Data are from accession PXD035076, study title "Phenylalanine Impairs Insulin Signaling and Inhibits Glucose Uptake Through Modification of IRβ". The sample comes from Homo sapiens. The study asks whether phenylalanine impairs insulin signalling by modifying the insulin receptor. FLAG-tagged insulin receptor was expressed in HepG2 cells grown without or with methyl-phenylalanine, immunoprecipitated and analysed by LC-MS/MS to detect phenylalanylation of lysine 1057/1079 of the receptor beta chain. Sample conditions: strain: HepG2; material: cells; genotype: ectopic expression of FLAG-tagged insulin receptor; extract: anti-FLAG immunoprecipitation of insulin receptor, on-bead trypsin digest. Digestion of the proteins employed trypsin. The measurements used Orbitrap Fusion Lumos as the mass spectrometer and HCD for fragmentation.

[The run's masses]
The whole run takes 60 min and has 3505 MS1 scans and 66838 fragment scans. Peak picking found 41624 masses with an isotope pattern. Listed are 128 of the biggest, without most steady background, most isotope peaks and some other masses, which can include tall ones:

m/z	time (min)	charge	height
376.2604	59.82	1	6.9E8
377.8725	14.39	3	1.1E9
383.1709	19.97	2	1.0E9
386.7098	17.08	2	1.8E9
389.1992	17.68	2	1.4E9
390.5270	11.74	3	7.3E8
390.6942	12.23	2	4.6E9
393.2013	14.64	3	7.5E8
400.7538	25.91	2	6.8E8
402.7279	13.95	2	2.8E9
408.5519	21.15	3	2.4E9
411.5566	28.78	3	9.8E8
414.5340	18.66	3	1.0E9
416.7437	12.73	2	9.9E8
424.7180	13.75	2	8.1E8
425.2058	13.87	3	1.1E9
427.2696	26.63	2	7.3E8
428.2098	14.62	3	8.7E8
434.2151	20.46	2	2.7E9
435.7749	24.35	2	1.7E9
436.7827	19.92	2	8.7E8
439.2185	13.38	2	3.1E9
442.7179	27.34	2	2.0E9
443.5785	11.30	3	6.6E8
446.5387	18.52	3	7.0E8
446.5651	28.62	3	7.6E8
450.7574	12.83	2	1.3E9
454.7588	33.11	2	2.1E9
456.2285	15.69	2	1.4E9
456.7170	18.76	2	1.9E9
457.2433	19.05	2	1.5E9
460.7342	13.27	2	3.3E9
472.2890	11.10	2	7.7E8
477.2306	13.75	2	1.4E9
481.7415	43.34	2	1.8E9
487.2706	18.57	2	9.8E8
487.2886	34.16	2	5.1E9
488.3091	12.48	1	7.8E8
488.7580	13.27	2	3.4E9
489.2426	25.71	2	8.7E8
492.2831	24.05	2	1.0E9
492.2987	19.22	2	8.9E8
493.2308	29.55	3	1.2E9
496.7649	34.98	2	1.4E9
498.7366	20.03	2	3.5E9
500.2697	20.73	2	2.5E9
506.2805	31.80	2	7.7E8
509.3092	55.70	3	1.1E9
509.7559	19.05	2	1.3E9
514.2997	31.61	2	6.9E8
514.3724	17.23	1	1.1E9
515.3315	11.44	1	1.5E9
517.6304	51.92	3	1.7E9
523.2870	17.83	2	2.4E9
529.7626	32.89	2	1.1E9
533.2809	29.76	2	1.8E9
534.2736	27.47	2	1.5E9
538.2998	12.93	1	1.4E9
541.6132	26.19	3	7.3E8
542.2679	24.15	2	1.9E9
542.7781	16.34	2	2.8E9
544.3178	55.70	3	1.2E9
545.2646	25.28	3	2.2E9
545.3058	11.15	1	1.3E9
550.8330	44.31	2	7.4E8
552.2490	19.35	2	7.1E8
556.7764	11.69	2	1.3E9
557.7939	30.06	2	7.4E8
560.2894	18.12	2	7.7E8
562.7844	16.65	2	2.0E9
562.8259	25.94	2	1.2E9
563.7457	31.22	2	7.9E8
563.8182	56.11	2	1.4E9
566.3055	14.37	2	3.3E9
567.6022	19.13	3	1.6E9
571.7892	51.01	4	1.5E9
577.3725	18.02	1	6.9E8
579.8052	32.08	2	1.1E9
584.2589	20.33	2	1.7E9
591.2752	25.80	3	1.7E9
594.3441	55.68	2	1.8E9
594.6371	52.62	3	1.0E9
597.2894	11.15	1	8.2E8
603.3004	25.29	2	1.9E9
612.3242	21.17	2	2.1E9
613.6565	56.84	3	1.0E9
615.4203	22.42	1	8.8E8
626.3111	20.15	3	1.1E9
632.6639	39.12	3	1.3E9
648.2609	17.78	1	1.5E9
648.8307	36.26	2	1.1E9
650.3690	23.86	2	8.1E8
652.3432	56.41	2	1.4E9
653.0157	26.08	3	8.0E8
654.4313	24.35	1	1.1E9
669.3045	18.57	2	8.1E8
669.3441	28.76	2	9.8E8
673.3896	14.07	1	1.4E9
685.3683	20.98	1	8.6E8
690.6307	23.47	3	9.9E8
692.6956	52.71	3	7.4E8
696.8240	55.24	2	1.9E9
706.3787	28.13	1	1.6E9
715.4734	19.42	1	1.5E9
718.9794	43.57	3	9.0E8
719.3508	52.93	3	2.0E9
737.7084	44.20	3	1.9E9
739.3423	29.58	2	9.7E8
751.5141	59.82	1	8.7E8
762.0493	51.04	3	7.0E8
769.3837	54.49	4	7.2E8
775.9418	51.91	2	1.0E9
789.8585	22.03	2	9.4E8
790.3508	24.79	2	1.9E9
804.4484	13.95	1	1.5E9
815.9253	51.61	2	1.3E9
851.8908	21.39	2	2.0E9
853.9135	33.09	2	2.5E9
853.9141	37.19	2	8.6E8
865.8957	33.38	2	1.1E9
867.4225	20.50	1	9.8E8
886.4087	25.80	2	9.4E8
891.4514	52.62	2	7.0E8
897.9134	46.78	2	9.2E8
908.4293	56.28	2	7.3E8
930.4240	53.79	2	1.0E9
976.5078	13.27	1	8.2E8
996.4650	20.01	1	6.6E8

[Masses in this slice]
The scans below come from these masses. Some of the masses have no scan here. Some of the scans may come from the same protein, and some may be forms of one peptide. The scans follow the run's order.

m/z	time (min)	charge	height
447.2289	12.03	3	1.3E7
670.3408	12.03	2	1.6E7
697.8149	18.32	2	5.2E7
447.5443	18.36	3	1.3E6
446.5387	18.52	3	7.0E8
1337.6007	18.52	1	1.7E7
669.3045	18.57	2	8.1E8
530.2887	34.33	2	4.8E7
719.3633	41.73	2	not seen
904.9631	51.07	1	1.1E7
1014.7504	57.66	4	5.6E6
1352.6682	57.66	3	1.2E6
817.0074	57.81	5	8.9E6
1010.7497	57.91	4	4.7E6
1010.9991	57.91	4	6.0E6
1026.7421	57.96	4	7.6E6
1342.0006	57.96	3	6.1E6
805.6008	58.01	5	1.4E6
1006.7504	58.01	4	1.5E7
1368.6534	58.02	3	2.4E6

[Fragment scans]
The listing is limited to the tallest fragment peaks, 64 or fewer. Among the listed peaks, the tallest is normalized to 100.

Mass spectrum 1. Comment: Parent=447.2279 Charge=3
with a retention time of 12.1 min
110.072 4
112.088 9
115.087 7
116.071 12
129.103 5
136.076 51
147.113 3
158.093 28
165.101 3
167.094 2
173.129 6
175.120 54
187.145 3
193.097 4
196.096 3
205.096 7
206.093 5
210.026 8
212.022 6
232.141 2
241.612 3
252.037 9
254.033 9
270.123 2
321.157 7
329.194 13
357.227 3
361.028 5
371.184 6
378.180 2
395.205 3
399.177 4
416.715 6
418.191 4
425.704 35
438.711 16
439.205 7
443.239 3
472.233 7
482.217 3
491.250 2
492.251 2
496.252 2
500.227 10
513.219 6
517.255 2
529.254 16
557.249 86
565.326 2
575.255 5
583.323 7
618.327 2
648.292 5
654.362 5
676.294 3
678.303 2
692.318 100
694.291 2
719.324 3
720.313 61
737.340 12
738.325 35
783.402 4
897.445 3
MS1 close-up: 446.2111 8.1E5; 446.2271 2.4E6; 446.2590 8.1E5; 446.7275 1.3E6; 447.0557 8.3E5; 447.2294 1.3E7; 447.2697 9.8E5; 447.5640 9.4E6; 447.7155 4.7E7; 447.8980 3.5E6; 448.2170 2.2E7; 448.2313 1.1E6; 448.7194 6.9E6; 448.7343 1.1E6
Peak annotations: y1 +R at 175.120, y2 +G at 232.141, y3 +P at 329.194, y3^2 at 165.101, y4 +N at 443.239, b3 +SLR at 357.227, b5 +PE at 583.323, b6 +A at 654.362, b7 +E at 783.402, b8 +N at 897.445, y1-NH3 at 158.093, a2 at 173.129, immonium R-NH3 at 112.088
Suggested sequence: SLRPEAENNPGR (confidence 0.99)

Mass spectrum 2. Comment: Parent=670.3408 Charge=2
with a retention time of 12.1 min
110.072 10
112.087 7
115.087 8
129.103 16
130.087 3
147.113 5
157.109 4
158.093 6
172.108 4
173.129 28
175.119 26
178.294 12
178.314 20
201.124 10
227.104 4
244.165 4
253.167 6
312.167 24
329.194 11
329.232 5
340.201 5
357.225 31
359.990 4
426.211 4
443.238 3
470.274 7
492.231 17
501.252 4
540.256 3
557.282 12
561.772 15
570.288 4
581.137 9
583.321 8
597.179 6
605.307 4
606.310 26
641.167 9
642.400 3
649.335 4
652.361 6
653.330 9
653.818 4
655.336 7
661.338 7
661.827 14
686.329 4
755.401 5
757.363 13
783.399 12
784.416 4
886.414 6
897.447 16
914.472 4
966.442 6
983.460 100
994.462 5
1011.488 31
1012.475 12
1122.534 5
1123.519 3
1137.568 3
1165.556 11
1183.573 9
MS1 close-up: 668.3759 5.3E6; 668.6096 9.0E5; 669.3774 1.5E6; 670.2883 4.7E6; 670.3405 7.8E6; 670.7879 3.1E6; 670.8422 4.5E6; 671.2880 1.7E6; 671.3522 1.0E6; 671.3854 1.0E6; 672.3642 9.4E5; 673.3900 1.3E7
The same neutral mass as scan 1, at another charge and at about the same time. Shared peaks include that scan's b3, b5, b7, b8, y1, y3 and y4.
Peak annotations: y1 +R at 175.119, y3 +PG at 329.194, y4 +N at 443.238, y5 +N at 557.282, y6 +E at 686.329, y7 +A at 757.363, y8 +E at 886.414, y9 +P at 983.460, y9^2 at 492.231, y10^2 +R at 570.288, b2 +SL at 201.124, b3 +R at 357.225, b5 +PE at 583.321, b7 +AE at 783.399, b8 +N at 897.447, b9 +N at 1011.488, b11 +PG at 1165.556, y1-H2O at 157.109, y1-NH3 at 158.093, y3-NH3 at 312.167, y4-NH3 at 426.211, y5-NH3 at 540.256, y9-NH3 at 966.442, y10-NH3 at 1122.534, y10-NH3^2 at 561.772, b3-NH3 at 340.201, b9-NH3 at 994.462, a2 at 173.129, a3 at 329.232, a7 at 755.401, a11 at 1137.568, precursor-H2O^2 at 661.338, precursor-NH3^2 at 661.827, int. PE at 227.104, immonium R-NH3 at 112.087
Suggested sequence: SLRPEAENNPGR (confidence 0.99)

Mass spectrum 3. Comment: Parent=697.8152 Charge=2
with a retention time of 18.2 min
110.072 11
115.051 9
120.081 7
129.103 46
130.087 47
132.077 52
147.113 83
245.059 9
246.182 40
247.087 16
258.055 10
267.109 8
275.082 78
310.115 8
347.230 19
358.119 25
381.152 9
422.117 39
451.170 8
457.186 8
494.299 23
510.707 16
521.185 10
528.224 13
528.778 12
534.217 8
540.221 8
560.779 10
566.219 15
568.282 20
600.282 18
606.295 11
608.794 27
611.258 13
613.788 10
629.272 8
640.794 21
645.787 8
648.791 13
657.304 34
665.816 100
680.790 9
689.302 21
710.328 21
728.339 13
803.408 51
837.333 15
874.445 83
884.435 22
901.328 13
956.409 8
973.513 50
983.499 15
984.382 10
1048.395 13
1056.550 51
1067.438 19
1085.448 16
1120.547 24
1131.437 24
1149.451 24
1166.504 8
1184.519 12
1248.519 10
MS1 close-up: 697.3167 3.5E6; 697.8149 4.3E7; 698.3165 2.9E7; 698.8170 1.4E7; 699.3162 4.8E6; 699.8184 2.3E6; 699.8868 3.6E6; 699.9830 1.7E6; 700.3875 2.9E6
Peak annotations: y1 +K at 147.113, y2 +V at 246.182, y3 +T at 347.230, y4 +F at 494.299, y6 +HD[Carbamidomethyl] at 803.408, y7 +A at 874.445, y8 +V at 973.513, y9 +M[Oxidation] at 1120.547, y9^2 at 560.779, y10^2 +C[Carbamidomethyl] at 640.794, b2 +NC[Carbamidomethyl] at 275.082, b3 +M[Oxidation] at 422.117, b4 +V at 521.185, b7 +AHD[Carbamidomethyl] at 901.328, b7^2 at 451.170, b8 +F at 1048.395, b9 +T at 1149.451, b10 +V at 1248.519, y1-H2O at 129.103, y1-NH3 at 130.087, y9-CH4SO at 1056.550, y9-CH4SO^2 at 528.778, y10-CH4SO^2 at 608.794, b2-NH3 at 258.055, b3-CH4SO at 358.119, b4-CH4SO at 457.186, b5-CH4SO at 528.224, b7-CH4SO at 837.333, b9-CH4SO at 1085.448, b9-H2O at 1131.437, b9-H2O^2 at 566.219, b10-CH4SO at 1184.519, a2 at 247.087, precursor-CH4SO^2 at 665.816, precursor-NH3^2 at 689.302, int. HD[Carbamidomethyl] at 310.115, int. AHD[Carbamidomethyl] at 381.152, immonium H at 110.072, immonium F at 120.081
Suggested sequence: NC[Carbamidomethyl]M[Oxidation]VAHD[Carbamidomethyl]FTVK (confidence 0.40); alternatively NC[Carbamidomethyl]M[Oxidation]VAH[Carbamidomethyl]DFTVK (confidence 0.35)
Positional isomers that this scan does not fully resolve.

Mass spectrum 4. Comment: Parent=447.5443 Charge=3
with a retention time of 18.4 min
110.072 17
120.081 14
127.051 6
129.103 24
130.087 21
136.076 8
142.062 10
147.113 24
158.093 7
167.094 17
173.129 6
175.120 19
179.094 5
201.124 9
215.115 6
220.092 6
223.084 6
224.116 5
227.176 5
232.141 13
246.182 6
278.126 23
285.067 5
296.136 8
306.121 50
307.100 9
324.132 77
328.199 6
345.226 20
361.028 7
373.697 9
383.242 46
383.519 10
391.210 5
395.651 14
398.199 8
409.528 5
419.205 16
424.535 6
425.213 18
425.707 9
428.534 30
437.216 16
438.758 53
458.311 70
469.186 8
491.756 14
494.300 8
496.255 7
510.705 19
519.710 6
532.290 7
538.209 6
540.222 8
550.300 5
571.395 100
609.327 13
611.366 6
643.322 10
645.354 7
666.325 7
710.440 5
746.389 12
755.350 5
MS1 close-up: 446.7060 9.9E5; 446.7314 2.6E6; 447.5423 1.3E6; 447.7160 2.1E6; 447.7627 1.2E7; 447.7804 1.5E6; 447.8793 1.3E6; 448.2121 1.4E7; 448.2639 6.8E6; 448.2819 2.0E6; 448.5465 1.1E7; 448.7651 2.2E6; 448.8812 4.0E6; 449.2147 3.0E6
Peak annotations: y1 +K at 147.113, y2 +V at 246.182, y4 +FT at 494.300, y5 +D at 609.327, y6 +H at 746.389, y6^2 at 373.697, y1-H2O at 129.103, y1-NH3 at 130.087, b9-NH3^2 at 538.209, immonium H at 110.072, immonium F at 120.081
Suggested sequence: NC[Carbamidomethyl]M[Oxidation]VAHDFTVK via the M+3 peak (confidence 0.65)

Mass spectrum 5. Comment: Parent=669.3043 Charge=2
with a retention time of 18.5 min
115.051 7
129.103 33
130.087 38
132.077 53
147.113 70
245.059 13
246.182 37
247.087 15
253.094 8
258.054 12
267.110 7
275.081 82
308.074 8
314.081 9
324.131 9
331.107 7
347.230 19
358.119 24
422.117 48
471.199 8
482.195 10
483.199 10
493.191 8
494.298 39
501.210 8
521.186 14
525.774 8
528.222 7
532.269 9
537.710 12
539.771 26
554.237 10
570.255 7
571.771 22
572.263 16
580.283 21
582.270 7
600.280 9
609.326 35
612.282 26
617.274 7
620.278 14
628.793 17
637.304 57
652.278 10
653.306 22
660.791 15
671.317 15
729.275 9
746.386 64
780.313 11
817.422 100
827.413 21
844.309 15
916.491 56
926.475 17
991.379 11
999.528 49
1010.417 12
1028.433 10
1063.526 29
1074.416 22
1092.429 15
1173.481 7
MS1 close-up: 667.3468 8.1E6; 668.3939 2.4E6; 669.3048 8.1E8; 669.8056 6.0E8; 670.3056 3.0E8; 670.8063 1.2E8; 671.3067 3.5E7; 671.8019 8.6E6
Peak annotations: y1 +K at 147.113, y2 +V at 246.182, y3 +T at 347.230, y4 +F at 494.298, y5 +D at 609.326, y6 +H at 746.386, y7 +A at 817.422, y8 +V at 916.491, y9 +M[Oxidation] at 1063.526, y9^2 at 532.269, y10^2 +C[Carbamidomethyl] at 612.282, b2 +NC[Carbamidomethyl] at 275.081, b3 +M[Oxidation] at 422.117, b4 +V at 521.186, b6 +AH at 729.275, b7 +D at 844.309, b8 +F at 991.379, b9 +T at 1092.429, y1-H2O at 129.103, y1-NH3 at 130.087, y9-CH4SO at 999.528, y10-CH4SO^2 at 580.283, b2-NH3 at 258.054, b3-CH4SO at 358.119, b5-CH4SO at 528.222, b7-CH4SO at 780.313, b9-CH4SO at 1028.433, b9-H2O at 1074.416, b9-H2O^2 at 537.710, b10-H2O at 1173.481, a2 at 247.087, a4 at 493.191, precursor-CH4SO^2 at 637.304, precursor-NH3^2 at 660.791, int. HD at 253.094, int. C[Carbamidomethyl]M[Oxidation] at 308.074, int. AHD at 324.131, int. AHDF at 471.199, int. HDFT at 501.210
Suggested sequence: NC[Carbamidomethyl]M[Oxidation]VAHDFTVK (confidence 0.99)

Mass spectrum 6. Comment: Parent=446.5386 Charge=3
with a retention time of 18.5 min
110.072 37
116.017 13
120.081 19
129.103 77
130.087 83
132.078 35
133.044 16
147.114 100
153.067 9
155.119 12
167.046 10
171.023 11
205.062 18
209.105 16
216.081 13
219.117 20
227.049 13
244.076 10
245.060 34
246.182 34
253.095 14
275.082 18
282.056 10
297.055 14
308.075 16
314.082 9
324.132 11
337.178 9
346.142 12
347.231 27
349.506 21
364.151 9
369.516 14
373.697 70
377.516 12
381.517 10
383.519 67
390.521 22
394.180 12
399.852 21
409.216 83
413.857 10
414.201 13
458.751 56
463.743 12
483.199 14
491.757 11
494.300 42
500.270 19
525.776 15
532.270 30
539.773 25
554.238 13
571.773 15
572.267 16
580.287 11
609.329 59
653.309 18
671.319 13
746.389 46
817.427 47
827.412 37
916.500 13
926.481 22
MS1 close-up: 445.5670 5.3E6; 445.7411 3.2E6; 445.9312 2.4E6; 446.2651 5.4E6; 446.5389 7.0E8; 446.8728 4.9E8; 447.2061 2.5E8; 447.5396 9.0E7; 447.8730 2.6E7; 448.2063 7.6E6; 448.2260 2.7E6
The same neutral mass as scan 5, at another charge and at about the same time. Shared peaks include that scan's y2, y3, y4, y5, y6, y7, y8 and y9^2.
Peak annotations: y1 +K at 147.114, y2 +V at 246.182, y3 +T at 347.231, y4 +F at 494.300, y5 +D at 609.329, y6 +H at 746.389, y6^2 at 373.697, y7 +A at 817.427, y7^2 at 409.216, y8 +V at 916.500, y8^2 at 458.751, y9^2 +M[Oxidation] at 532.270, b2 +NC[Carbamidomethyl] at 275.082, y1-H2O at 129.103, y1-NH3 at 130.087, y9-CH4SO^2 at 500.270, int. AH at 209.105, int. HD at 253.095, int. C[Carbamidomethyl]M[Oxidation] at 308.075, int. AHD at 324.132, int. DFT-H2O at 346.142, int. DFT at 364.151, immonium H at 110.072, immonium F at 120.081, immonium C(cam) at 133.044
Suggested sequence: NC[Carbamidomethyl]M[Oxidation]VAHDFTVK (confidence 0.99)

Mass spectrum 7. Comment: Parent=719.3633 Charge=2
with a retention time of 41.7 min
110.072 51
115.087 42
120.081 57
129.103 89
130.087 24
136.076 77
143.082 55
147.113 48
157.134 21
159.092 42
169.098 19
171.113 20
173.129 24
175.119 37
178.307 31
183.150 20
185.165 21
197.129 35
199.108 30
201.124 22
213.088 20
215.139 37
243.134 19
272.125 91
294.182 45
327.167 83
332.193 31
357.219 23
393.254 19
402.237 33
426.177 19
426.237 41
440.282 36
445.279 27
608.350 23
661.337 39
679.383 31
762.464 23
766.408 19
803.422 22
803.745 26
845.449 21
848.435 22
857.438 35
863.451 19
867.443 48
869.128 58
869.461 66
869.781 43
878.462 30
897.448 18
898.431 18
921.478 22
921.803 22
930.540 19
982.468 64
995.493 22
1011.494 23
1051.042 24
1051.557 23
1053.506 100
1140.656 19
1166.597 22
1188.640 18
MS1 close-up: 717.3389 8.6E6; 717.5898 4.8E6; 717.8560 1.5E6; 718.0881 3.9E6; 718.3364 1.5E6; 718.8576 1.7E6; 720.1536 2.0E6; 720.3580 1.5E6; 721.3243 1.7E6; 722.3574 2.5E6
Peak annotations: y1 +K at 147.113, y3 +NA at 332.193, y4 +L at 445.279, y6 +AY at 679.383, y8 +GM at 867.443, y9 +D at 982.468, y10 +A at 1053.506, y11 +I at 1166.597, b2 +AA at 143.082, b3 +E at 272.125, y1-H2O at 129.103, y1-NH3 at 130.087, y2-NH3 at 201.124, a2 at 115.087, immonium Y at 136.076
Suggested sequence: AAEIADGMAYLNAK (confidence 0.90)

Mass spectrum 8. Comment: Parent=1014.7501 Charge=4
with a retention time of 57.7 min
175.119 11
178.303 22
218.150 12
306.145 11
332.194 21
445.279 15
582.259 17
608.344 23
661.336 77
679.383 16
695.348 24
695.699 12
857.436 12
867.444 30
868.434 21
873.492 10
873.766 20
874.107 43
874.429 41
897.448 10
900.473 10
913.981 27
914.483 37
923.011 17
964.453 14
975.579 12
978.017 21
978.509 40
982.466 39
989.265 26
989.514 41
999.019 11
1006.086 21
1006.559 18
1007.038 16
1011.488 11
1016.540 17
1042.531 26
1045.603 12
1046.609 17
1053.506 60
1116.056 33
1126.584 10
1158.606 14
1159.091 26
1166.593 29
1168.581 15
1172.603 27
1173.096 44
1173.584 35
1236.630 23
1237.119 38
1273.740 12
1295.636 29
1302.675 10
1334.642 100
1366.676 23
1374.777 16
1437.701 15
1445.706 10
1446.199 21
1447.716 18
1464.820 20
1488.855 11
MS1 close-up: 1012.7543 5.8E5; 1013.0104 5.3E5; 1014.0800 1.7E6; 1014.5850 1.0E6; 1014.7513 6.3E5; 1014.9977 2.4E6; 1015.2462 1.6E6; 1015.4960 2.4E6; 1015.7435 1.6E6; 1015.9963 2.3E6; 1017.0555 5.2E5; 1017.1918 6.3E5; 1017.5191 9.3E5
Against scan 7, the neutral mass is about 2618.26 Da heavier. Shared peaks include scan 7's y3, y4, y6, y8, y9, y10 and y11.
Peak annotations: y2 +AK at 218.150, y3 +N at 332.194, y4 +L at 445.279, y5 +Y at 608.344, y6 +A at 679.383, y8 +GM at 867.444, y9 +D at 982.466, y10 +A at 1053.506, y11 +I at 1166.593, y12 +E at 1295.636, y13 +A at 1366.676, y14 +A at 1437.701, y26^2 at 1446.199, b8 at 897.448, b9 +N at 1011.488, b12^2 +PGR at 661.336, b16^2 at 857.436, b17^2 +L at 913.981, b18^2 +Q at 978.017, b19^2 +E at 1042.531, b19^3 at 695.348, b20^2 +M[Oxidation] at 1116.056, b21^2 +I at 1172.603, b22^2 +Q at 1236.630, b23^3 +M[Oxidation] at 873.766, b26^2 +AAE at 1445.706, y9-H2O at 964.453, b23^3 isotope at 874.107, b17^2 isotope at 914.483, b21^2 isotope at 1173.096
Suggested sequence: SLRPEAENNPGRPPPTLQEM[Oxidation]IQM[Oxidation]AAEIADGMAYLNAK (confidence 0.99)

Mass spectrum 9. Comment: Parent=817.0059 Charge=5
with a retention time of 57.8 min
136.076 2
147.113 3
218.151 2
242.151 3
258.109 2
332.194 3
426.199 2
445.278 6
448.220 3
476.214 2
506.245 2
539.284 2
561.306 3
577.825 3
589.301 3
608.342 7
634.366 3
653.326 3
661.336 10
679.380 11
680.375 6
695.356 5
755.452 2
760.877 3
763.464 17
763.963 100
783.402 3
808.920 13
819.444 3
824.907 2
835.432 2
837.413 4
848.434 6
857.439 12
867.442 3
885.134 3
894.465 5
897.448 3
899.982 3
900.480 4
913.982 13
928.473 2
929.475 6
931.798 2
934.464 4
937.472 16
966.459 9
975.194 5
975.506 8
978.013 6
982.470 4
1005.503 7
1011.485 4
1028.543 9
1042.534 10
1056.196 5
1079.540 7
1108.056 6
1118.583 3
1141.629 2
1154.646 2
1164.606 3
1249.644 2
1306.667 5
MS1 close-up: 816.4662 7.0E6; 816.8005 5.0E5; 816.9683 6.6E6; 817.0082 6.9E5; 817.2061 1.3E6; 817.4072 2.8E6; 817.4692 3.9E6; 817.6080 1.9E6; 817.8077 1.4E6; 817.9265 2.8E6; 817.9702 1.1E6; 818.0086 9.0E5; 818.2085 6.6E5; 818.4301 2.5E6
Peak annotations: none made
Suggested sequence: unidentified

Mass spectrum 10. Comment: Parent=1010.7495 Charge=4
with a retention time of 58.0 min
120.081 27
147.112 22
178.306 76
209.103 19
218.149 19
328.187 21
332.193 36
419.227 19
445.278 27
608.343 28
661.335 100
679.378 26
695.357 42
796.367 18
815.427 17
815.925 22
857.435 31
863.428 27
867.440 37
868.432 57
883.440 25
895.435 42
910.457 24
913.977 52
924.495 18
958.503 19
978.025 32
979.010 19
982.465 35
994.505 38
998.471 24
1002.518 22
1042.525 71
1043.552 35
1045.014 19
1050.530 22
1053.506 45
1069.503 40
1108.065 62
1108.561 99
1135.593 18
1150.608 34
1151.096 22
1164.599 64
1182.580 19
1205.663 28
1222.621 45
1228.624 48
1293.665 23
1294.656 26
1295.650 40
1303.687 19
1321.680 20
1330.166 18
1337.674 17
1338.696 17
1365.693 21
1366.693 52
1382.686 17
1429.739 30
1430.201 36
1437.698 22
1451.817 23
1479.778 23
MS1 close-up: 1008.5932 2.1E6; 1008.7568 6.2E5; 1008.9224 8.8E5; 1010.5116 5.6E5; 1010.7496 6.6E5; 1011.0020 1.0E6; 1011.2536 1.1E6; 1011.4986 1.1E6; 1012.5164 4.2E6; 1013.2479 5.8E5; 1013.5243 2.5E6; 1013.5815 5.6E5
Relative to scan 8, this peptide measures about 16.00 Da lighter. The peaks in common include that scan's y5, y6, y8, y9, y10, y12, y13 and y14. Shifted by that mass, divided by the ion's charge: that scan's b20^2 to 1108.065, b21^2 to 1164.599, b22^2 to 1228.624, b23^3 to 868.432.
Peak annotations: y1 +K at 147.112, y2 +A at 218.149, y3 +N at 332.193, y4 +L at 445.278, y5 +Y at 608.343, y6 +A at 679.378, y8 +GM at 867.440, y9 +D at 982.465, y10 +A at 1053.506, y12 +EI at 1295.650, y13 +A at 1366.693, y14 +A at 1437.698, b12 at 1321.680, b12^2 at 661.335, b16^2 at 857.435, b17^2 +L at 913.977, b18^2 +Q at 978.025, b19^2 +E at 1042.525, b19^3 at 695.357, b20^2 +M at 1108.065, b21^2 +I at 1164.599, b22^2 +Q at 1228.624, b23^3 +M[Oxidation] at 868.432, b24^2 +A at 1337.674, a12 at 1293.665, b20^2 isotope at 1108.561
Suggested sequence: SLRPEAENNPGRPPPTLQEMIQM[Oxidation]AAEIADGMAYLNAK (confidence 0.90); alternatively SLRPEAENNPGRPPPTLQEMIQMAAEIADGM[Oxidation]AYLNAK (confidence 0.05)
Positional isomers that this scan does not fully resolve.

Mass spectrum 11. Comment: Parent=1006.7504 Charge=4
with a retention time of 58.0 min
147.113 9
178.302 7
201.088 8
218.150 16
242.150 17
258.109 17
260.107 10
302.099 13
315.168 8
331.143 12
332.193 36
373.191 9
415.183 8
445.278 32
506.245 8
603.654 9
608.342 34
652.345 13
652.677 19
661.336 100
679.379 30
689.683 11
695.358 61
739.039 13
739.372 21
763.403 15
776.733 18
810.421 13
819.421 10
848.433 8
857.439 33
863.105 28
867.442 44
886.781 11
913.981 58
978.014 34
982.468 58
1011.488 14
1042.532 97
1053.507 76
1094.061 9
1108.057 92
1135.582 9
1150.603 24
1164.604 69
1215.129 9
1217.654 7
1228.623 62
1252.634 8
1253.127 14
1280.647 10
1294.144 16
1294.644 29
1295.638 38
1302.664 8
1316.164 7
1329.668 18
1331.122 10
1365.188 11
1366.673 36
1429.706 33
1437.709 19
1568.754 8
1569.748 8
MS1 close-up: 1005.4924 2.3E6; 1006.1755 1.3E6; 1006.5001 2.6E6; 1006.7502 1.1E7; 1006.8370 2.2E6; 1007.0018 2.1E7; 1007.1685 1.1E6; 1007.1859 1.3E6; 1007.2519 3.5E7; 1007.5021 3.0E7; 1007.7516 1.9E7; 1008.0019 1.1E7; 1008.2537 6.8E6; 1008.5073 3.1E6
Compared with scan 10, the neutral mass is about 16.00 Da lighter. Shared peaks include scan 10's y5, y6, y8, y9, y10, y12, y13 and y14. Shifted by that mass, divided by the ion's charge: scan 10's b23^3 to 863.105, b24^2 to 1329.668.
Peak annotations: y1 +K at 147.113, y2 +A at 218.150, y3 +N at 332.193, y4 +L at 445.278, y5 +Y at 608.342, y6 +A at 679.379, y7 +M at 810.421, y8 +G at 867.442, y9 +D at 982.468, y10 +A at 1053.507, y12 +EI at 1295.638, y13 +A at 1366.673, y14 +A at 1437.709, y15 +M at 1568.754, b9 at 1011.488, b9^2 at 506.245, b12^2 +PGR at 661.336, b16^2 at 857.439, b17^2 +L at 913.981, b18^2 +Q at 978.014, b18^3 at 652.345, b19^2 +E at 1042.532, b19^3 at 695.358, b20^2 +M at 1108.057, b20^3 at 739.039, b21^2 +I at 1164.604, b21^3 at 776.733, b22^2 +Q at 1228.623, b22^3 at 819.421, b23^2 +M at 1294.144, b23^3 at 863.105, b24^2 +A at 1329.668, b24^3 at 886.781, b25^2 +A at 1365.188, b26^2 +E at 1429.706, y3-NH3 at 315.168, y24-H2O^2 at 1294.644, b16-H2O^2 at 848.433, int. EA at 201.088, int. LQ at 242.150, int. QE at 258.109, int. QM at 260.107, int. QMA at 331.143, int. MIQ at 373.191, b18^3 isotope at 652.677, b20^3 isotope at 739.372, y15 isotope at 1569.748
Suggested sequence: SLRPEAENNPGRPPPTLQEMIQMAAEIADGMAYLNAK (confidence 0.99)

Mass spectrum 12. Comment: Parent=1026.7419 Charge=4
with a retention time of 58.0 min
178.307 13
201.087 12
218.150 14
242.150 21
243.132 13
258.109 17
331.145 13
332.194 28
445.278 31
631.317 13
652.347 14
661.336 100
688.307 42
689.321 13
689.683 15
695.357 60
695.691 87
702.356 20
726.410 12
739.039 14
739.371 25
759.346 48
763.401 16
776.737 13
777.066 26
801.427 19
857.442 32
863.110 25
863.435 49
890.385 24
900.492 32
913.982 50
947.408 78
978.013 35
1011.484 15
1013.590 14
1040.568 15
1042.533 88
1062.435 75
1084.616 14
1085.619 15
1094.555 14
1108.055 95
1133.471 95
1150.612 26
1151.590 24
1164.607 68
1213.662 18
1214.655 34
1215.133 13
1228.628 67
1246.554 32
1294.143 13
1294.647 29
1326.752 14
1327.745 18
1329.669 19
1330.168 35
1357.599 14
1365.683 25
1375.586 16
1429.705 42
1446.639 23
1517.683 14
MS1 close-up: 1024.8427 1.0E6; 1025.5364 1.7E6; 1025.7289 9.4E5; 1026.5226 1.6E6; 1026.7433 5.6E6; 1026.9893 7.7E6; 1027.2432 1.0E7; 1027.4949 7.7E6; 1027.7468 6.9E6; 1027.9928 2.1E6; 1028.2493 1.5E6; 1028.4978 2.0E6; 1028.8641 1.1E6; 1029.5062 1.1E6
Against scan 11, this peptide measures about 79.97 Da heavier. Shared peaks include that scan's b21^3, b22^2, b23^2, b24^2, b26^2, y2, y3 and y4. Shifted by that mass: scan 11's y5 to 688.307, y6 to 759.346, y7 to 890.385, y8 to 947.408, y9 to 1062.435.
Peak annotations: y2 +AK at 218.150, y3 +N at 332.194, y4 +L at 445.278, y5 +Y[Phospho] at 688.307, y6 +A at 759.346, y7 +M at 890.385, y8 +G at 947.408, y9 +D at 1062.435, y10 +A at 1133.471, y11 +I at 1246.554, y12 +E at 1375.586, y13 +A at 1446.639, y14 +A at 1517.683, b9 at 1011.484, b12^2 +PGR at 661.336, b16^2 at 857.442, b17^2 +L at 913.982, b18^2 +Q at 978.013, b18^3 at 652.347, b19^2 +E at 1042.533, b19^3 at 695.357, b20^2 +M at 1108.055, b20^3 at 739.039, b21^2 +I at 1164.607, b21^3 at 776.737, b22^2 +Q at 1228.628, b23^2 +M at 1294.143, b24^2 +A at 1329.669, b26^2 +AE at 1429.705, y12-H2O at 1357.599, int. EA at 201.087, int. LQ at 242.150, int. EI at 243.132, int. QE at 258.109, int. QMA at 331.145, b19^3 isotope at 695.691, b20^3 isotope at 739.371, b21^3 isotope at 777.066, b23^2 isotope at 1294.647, b24^2 isotope at 1330.168
Suggested sequence: SLRPEAENNPGRPPPTLQEMIQMAAEIADGMAY[Phospho]LNAK (confidence 0.99)

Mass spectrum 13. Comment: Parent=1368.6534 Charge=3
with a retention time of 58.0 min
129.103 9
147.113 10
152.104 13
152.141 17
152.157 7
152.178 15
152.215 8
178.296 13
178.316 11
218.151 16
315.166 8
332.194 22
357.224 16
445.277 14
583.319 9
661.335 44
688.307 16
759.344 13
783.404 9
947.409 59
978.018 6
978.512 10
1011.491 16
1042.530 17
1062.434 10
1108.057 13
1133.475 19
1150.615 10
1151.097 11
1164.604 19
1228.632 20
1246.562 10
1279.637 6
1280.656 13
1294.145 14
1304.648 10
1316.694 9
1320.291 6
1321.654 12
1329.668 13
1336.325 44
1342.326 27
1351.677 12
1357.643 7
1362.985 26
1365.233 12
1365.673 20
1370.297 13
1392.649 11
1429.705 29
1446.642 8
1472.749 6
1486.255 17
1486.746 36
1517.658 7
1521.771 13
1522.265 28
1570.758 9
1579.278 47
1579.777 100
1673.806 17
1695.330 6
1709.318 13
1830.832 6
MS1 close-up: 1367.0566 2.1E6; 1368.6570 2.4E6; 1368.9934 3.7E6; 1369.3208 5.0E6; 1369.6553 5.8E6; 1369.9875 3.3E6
Same neutral mass as scan 12, in a different charge state and at about the same time. Recurring here: that scan's y5, y6, y8, y9, y10, y11, y13 and y14.
Peak annotations: y1 +K at 147.113, y2 +A at 218.151, y3 +N at 332.194, y4 +L at 445.277, y5 +Y[Phospho] at 688.307, y6 +A at 759.344, y8 +GM at 947.409, y9 +D at 1062.434, y10 +A at 1133.475, y11 +I at 1246.562, y13 +AE at 1446.642, y14 +A at 1517.658, b3 +SLR at 357.224, b5 +PE at 583.319, b7 +AE at 783.404, b9 +NN at 1011.491, b12 +PGR at 1321.654, b12^2 at 661.335, b18^2 at 978.018, b19^2 +E at 1042.530, b20^2 +M at 1108.057, b21^2 +I at 1164.604, b22^2 +Q at 1228.632, b23^2 +M at 1294.145, b24^2 +A at 1329.668, b26^2 +AE at 1429.705, b27^2 +I at 1486.255, b28^2 +A at 1521.771, b29^2 +D at 1579.278, y1-H2O at 129.103, y3-NH3 at 315.166, b12-NH3 at 1304.648, b29-NH3^2 at 1570.758, precursor-NH3^3 at 1362.985, b18^2 isotope at 978.512, b27^2 isotope at 1486.746, b28^2 isotope at 1522.265, b29^2 isotope at 1579.777
Suggested sequence: SLRPEAENNPGRPPPTLQEMIQMAAEIADGMAY[Phospho]LNAK (confidence 0.99)

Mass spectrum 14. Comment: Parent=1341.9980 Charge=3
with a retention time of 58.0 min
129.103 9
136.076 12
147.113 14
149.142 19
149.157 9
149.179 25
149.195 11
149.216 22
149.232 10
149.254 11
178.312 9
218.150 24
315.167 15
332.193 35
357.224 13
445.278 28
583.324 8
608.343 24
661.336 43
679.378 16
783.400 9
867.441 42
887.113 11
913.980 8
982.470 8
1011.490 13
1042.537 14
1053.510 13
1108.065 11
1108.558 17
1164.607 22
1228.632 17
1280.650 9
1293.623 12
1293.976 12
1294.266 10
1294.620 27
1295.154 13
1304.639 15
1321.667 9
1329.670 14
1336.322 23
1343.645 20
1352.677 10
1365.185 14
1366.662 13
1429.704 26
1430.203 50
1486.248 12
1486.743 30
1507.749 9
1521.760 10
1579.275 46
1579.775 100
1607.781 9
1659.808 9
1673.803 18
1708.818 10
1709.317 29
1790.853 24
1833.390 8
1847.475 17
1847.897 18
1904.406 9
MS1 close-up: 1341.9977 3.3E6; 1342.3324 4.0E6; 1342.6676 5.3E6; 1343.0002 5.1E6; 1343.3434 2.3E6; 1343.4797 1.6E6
Same neutral mass as scan 11, in a different charge state and at about the same time. The peaks in common include scan 11's y3, y4, y5, y6, y8, y9, y10 and y13.
Peak annotations: y1 +K at 147.113, y2 +A at 218.150, y3 +N at 332.193, y4 +L at 445.278, y5 +Y at 608.343, y6 +A at 679.378, y8 +GM at 867.441, y9 +D at 982.470, y10 +A at 1053.510, y13 +AEI at 1366.662, y26^2 at 1430.203, b3 +SLR at 357.224, b5 +PE at 583.324, b7 +AE at 783.400, b9 +NN at 1011.490, b12 +PGR at 1321.667, b12^2 at 661.336, b17^2 at 913.980, b19^2 +QE at 1042.537, b20^2 +M at 1108.065, b21^2 +I at 1164.607, b22^2 +Q at 1228.632, b24^2 +MA at 1329.670, b25^2 +A at 1365.185, b26^2 +E at 1429.704, b27^2 +I at 1486.248, b28^2 +A at 1521.760, b29^2 +D at 1579.275, b30^2 +G at 1607.781, b32^2 +MA at 1708.818, y1-H2O at 129.103, y3-NH3 at 315.167, y24-H2O^2 at 1294.620, y25-NH3^2 at 1343.645, b12-NH3 at 1304.639, precursor-NH3^3 at 1336.322, immonium Y at 136.076, b20^2 isotope at 1108.558, b27^2 isotope at 1486.743, b29^2 isotope at 1579.775, b32^2 isotope at 1709.317
Suggested sequence: SLRPEAENNPGRPPPTLQEMIQMAAEIADGMAYLNAK (confidence 0.99)

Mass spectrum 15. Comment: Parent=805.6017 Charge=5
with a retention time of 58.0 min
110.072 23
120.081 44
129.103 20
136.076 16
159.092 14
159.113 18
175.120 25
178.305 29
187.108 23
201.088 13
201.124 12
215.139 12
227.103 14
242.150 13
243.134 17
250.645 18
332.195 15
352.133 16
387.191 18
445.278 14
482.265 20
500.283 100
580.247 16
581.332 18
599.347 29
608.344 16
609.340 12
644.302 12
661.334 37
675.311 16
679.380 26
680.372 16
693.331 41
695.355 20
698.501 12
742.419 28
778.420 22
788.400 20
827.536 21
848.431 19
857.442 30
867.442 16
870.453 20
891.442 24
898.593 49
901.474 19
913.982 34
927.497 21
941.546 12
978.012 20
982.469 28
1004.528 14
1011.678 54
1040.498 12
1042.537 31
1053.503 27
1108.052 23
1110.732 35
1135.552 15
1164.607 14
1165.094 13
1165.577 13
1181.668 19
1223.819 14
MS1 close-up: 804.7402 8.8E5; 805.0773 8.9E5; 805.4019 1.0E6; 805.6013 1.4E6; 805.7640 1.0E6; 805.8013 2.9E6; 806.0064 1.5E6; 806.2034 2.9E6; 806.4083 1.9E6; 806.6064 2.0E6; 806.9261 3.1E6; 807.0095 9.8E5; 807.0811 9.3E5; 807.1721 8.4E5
The same neutral mass as scan 14, at another charge and at about the same time. The peaks in common include that scan's b21^2, y3, y4, y5, y6, y8, y9 and y10.
Peak annotations: y3 +NAK at 332.195, y4 +L at 445.278, y5 +Y at 608.344, y6 +A at 679.380, y8 +GM at 867.442, y9 +D at 982.469, y10 +A at 1053.503, b2 +SL at 201.124, b11 at 1165.577, b12^2 +R at 661.334, b16^2 at 857.442, b17^2 +L at 913.982, b18^2 +Q at 978.012, b19^2 +E at 1042.537, b19^3 at 695.355, b20^2 +M at 1108.052, b21^2 +I at 1164.607, y1-H2O at 129.103, b16-H2O^2 at 848.431, immonium Y at 136.076
Suggested sequence: SLRPEAENNPGRPPPTLQEMIQMAAEIADGMAYLNAK (confidence 0.90)

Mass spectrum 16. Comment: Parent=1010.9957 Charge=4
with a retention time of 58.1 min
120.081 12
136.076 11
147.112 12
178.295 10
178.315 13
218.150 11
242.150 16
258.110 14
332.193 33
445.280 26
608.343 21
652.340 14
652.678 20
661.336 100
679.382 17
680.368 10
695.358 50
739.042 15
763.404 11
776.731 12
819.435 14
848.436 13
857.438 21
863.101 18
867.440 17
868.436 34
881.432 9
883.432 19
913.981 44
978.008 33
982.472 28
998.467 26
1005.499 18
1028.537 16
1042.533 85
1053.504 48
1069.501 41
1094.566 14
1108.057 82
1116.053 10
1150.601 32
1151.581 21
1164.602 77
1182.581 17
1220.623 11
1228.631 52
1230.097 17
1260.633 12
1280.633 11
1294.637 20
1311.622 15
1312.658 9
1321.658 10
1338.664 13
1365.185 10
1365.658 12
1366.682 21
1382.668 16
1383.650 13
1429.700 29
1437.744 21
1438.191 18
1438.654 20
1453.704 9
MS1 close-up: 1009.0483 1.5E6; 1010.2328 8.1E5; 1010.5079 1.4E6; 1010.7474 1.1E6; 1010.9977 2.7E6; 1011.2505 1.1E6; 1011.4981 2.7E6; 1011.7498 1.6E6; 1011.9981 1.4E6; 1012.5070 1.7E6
Peak annotations: y1 +K at 147.112, y2 +A at 218.150, y3 +N at 332.193, y4 +L at 445.280, y5 +Y at 608.343, y6 +A at 679.382, y8 +GM[Oxidation] at 883.432, y9 +D at 998.467, y10 +A at 1069.501, y11 +I at 1182.581, y12 +E at 1311.622, y13 +A at 1382.668, y14 +A at 1453.704, y26^2 at 1438.191, y35^3 at 1280.633, b12 at 1321.658, b12^2 at 661.336, b16^2 at 857.438, b17^2 +L at 913.981, b18^2 +Q at 978.008, b18^3 at 652.340, b19^2 +E at 1042.533, b19^3 at 695.358, b20^2 +M at 1108.057, b20^3 at 739.042, b21^2 +I at 1164.602, b21^3 at 776.731, b22^2 +Q at 1228.631, b23^3 +M at 863.101, b25^2 +AA at 1365.185, b26^2 +E at 1429.700, y8-CH4SO at 819.435, y10-CH4SO at 1005.499, y13-NH3 at 1365.658, b16-H2O^2 at 848.436, int. LQ at 242.150, int. QE at 258.110, immonium Y at 136.076, b18^3 isotope at 652.678
Suggested sequence: SLRPEAENNPGRPPPTLQEMIQMAAEIADGM[Oxidation]AYLNAK via the M+1 peak (confidence 0.95)

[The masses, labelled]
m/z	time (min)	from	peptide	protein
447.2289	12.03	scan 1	SLRPEAENNPGR	INSR
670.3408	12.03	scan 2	SLRPEAENNPGR	INSR
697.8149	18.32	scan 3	NC[Carbamidomethyl]M[Oxidation]VAHD[Carbamidomethyl]FTVK (only a guess)	INSR, if the peptide is right
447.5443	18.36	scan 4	NC[Carbamidomethyl]M[Oxidation]VAHDFTVK via the M+3 peak (uncertain)	INSR, if the peptide is right
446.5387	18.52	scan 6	NC[Carbamidomethyl]M[Oxidation]VAHDFTVK	INSR
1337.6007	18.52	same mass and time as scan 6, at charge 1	NC[Carbamidomethyl]M[Oxidation]VAHDFTVK	INSR
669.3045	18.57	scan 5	NC[Carbamidomethyl]M[Oxidation]VAHDFTVK	INSR
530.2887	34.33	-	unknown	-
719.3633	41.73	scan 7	AAEIADGMAYLNAK	INSR
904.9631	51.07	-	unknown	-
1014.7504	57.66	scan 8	SLRPEAENNPGRPPPTLQEM[Oxidation]IQM[Oxidation]AAEIADGMAYLNAK	INSR
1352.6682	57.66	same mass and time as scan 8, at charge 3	SLRPEAENNPGRPPPTLQEM[Oxidation]IQM[Oxidation]AAEIADGMAYLNAK	INSR
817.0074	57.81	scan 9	unknown	-
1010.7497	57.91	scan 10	SLRPEAENNPGRPPPTLQEMIQM[Oxidation]AAEIADGMAYLNAK (site uncertain)	INSR
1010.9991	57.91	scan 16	SLRPEAENNPGRPPPTLQEMIQMAAEIADGM[Oxidation]AYLNAK via the M+1 peak	INSR
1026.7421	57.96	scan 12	SLRPEAENNPGRPPPTLQEMIQMAAEIADGMAY[Phospho]LNAK	INSR
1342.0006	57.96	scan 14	SLRPEAENNPGRPPPTLQEMIQMAAEIADGMAYLNAK	INSR
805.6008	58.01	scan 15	SLRPEAENNPGRPPPTLQEMIQMAAEIADGMAYLNAK	INSR
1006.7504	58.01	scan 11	SLRPEAENNPGRPPPTLQEMIQMAAEIADGMAYLNAK	INSR
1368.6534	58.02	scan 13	SLRPEAENNPGRPPPTLQEMIQMAAEIADGMAY[Phospho]LNAK	INSR

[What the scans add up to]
- Scans 1, 2, 5, 6, 7, 8, 10, 11, 12, 13, 14, 15 and 16: 4 peptides of Insulin receptor (INSR, P06213). These scans cover residues 1117-1153 and 1164-1174 of its 1382 residues. Scans 3 and 4 may belong here too.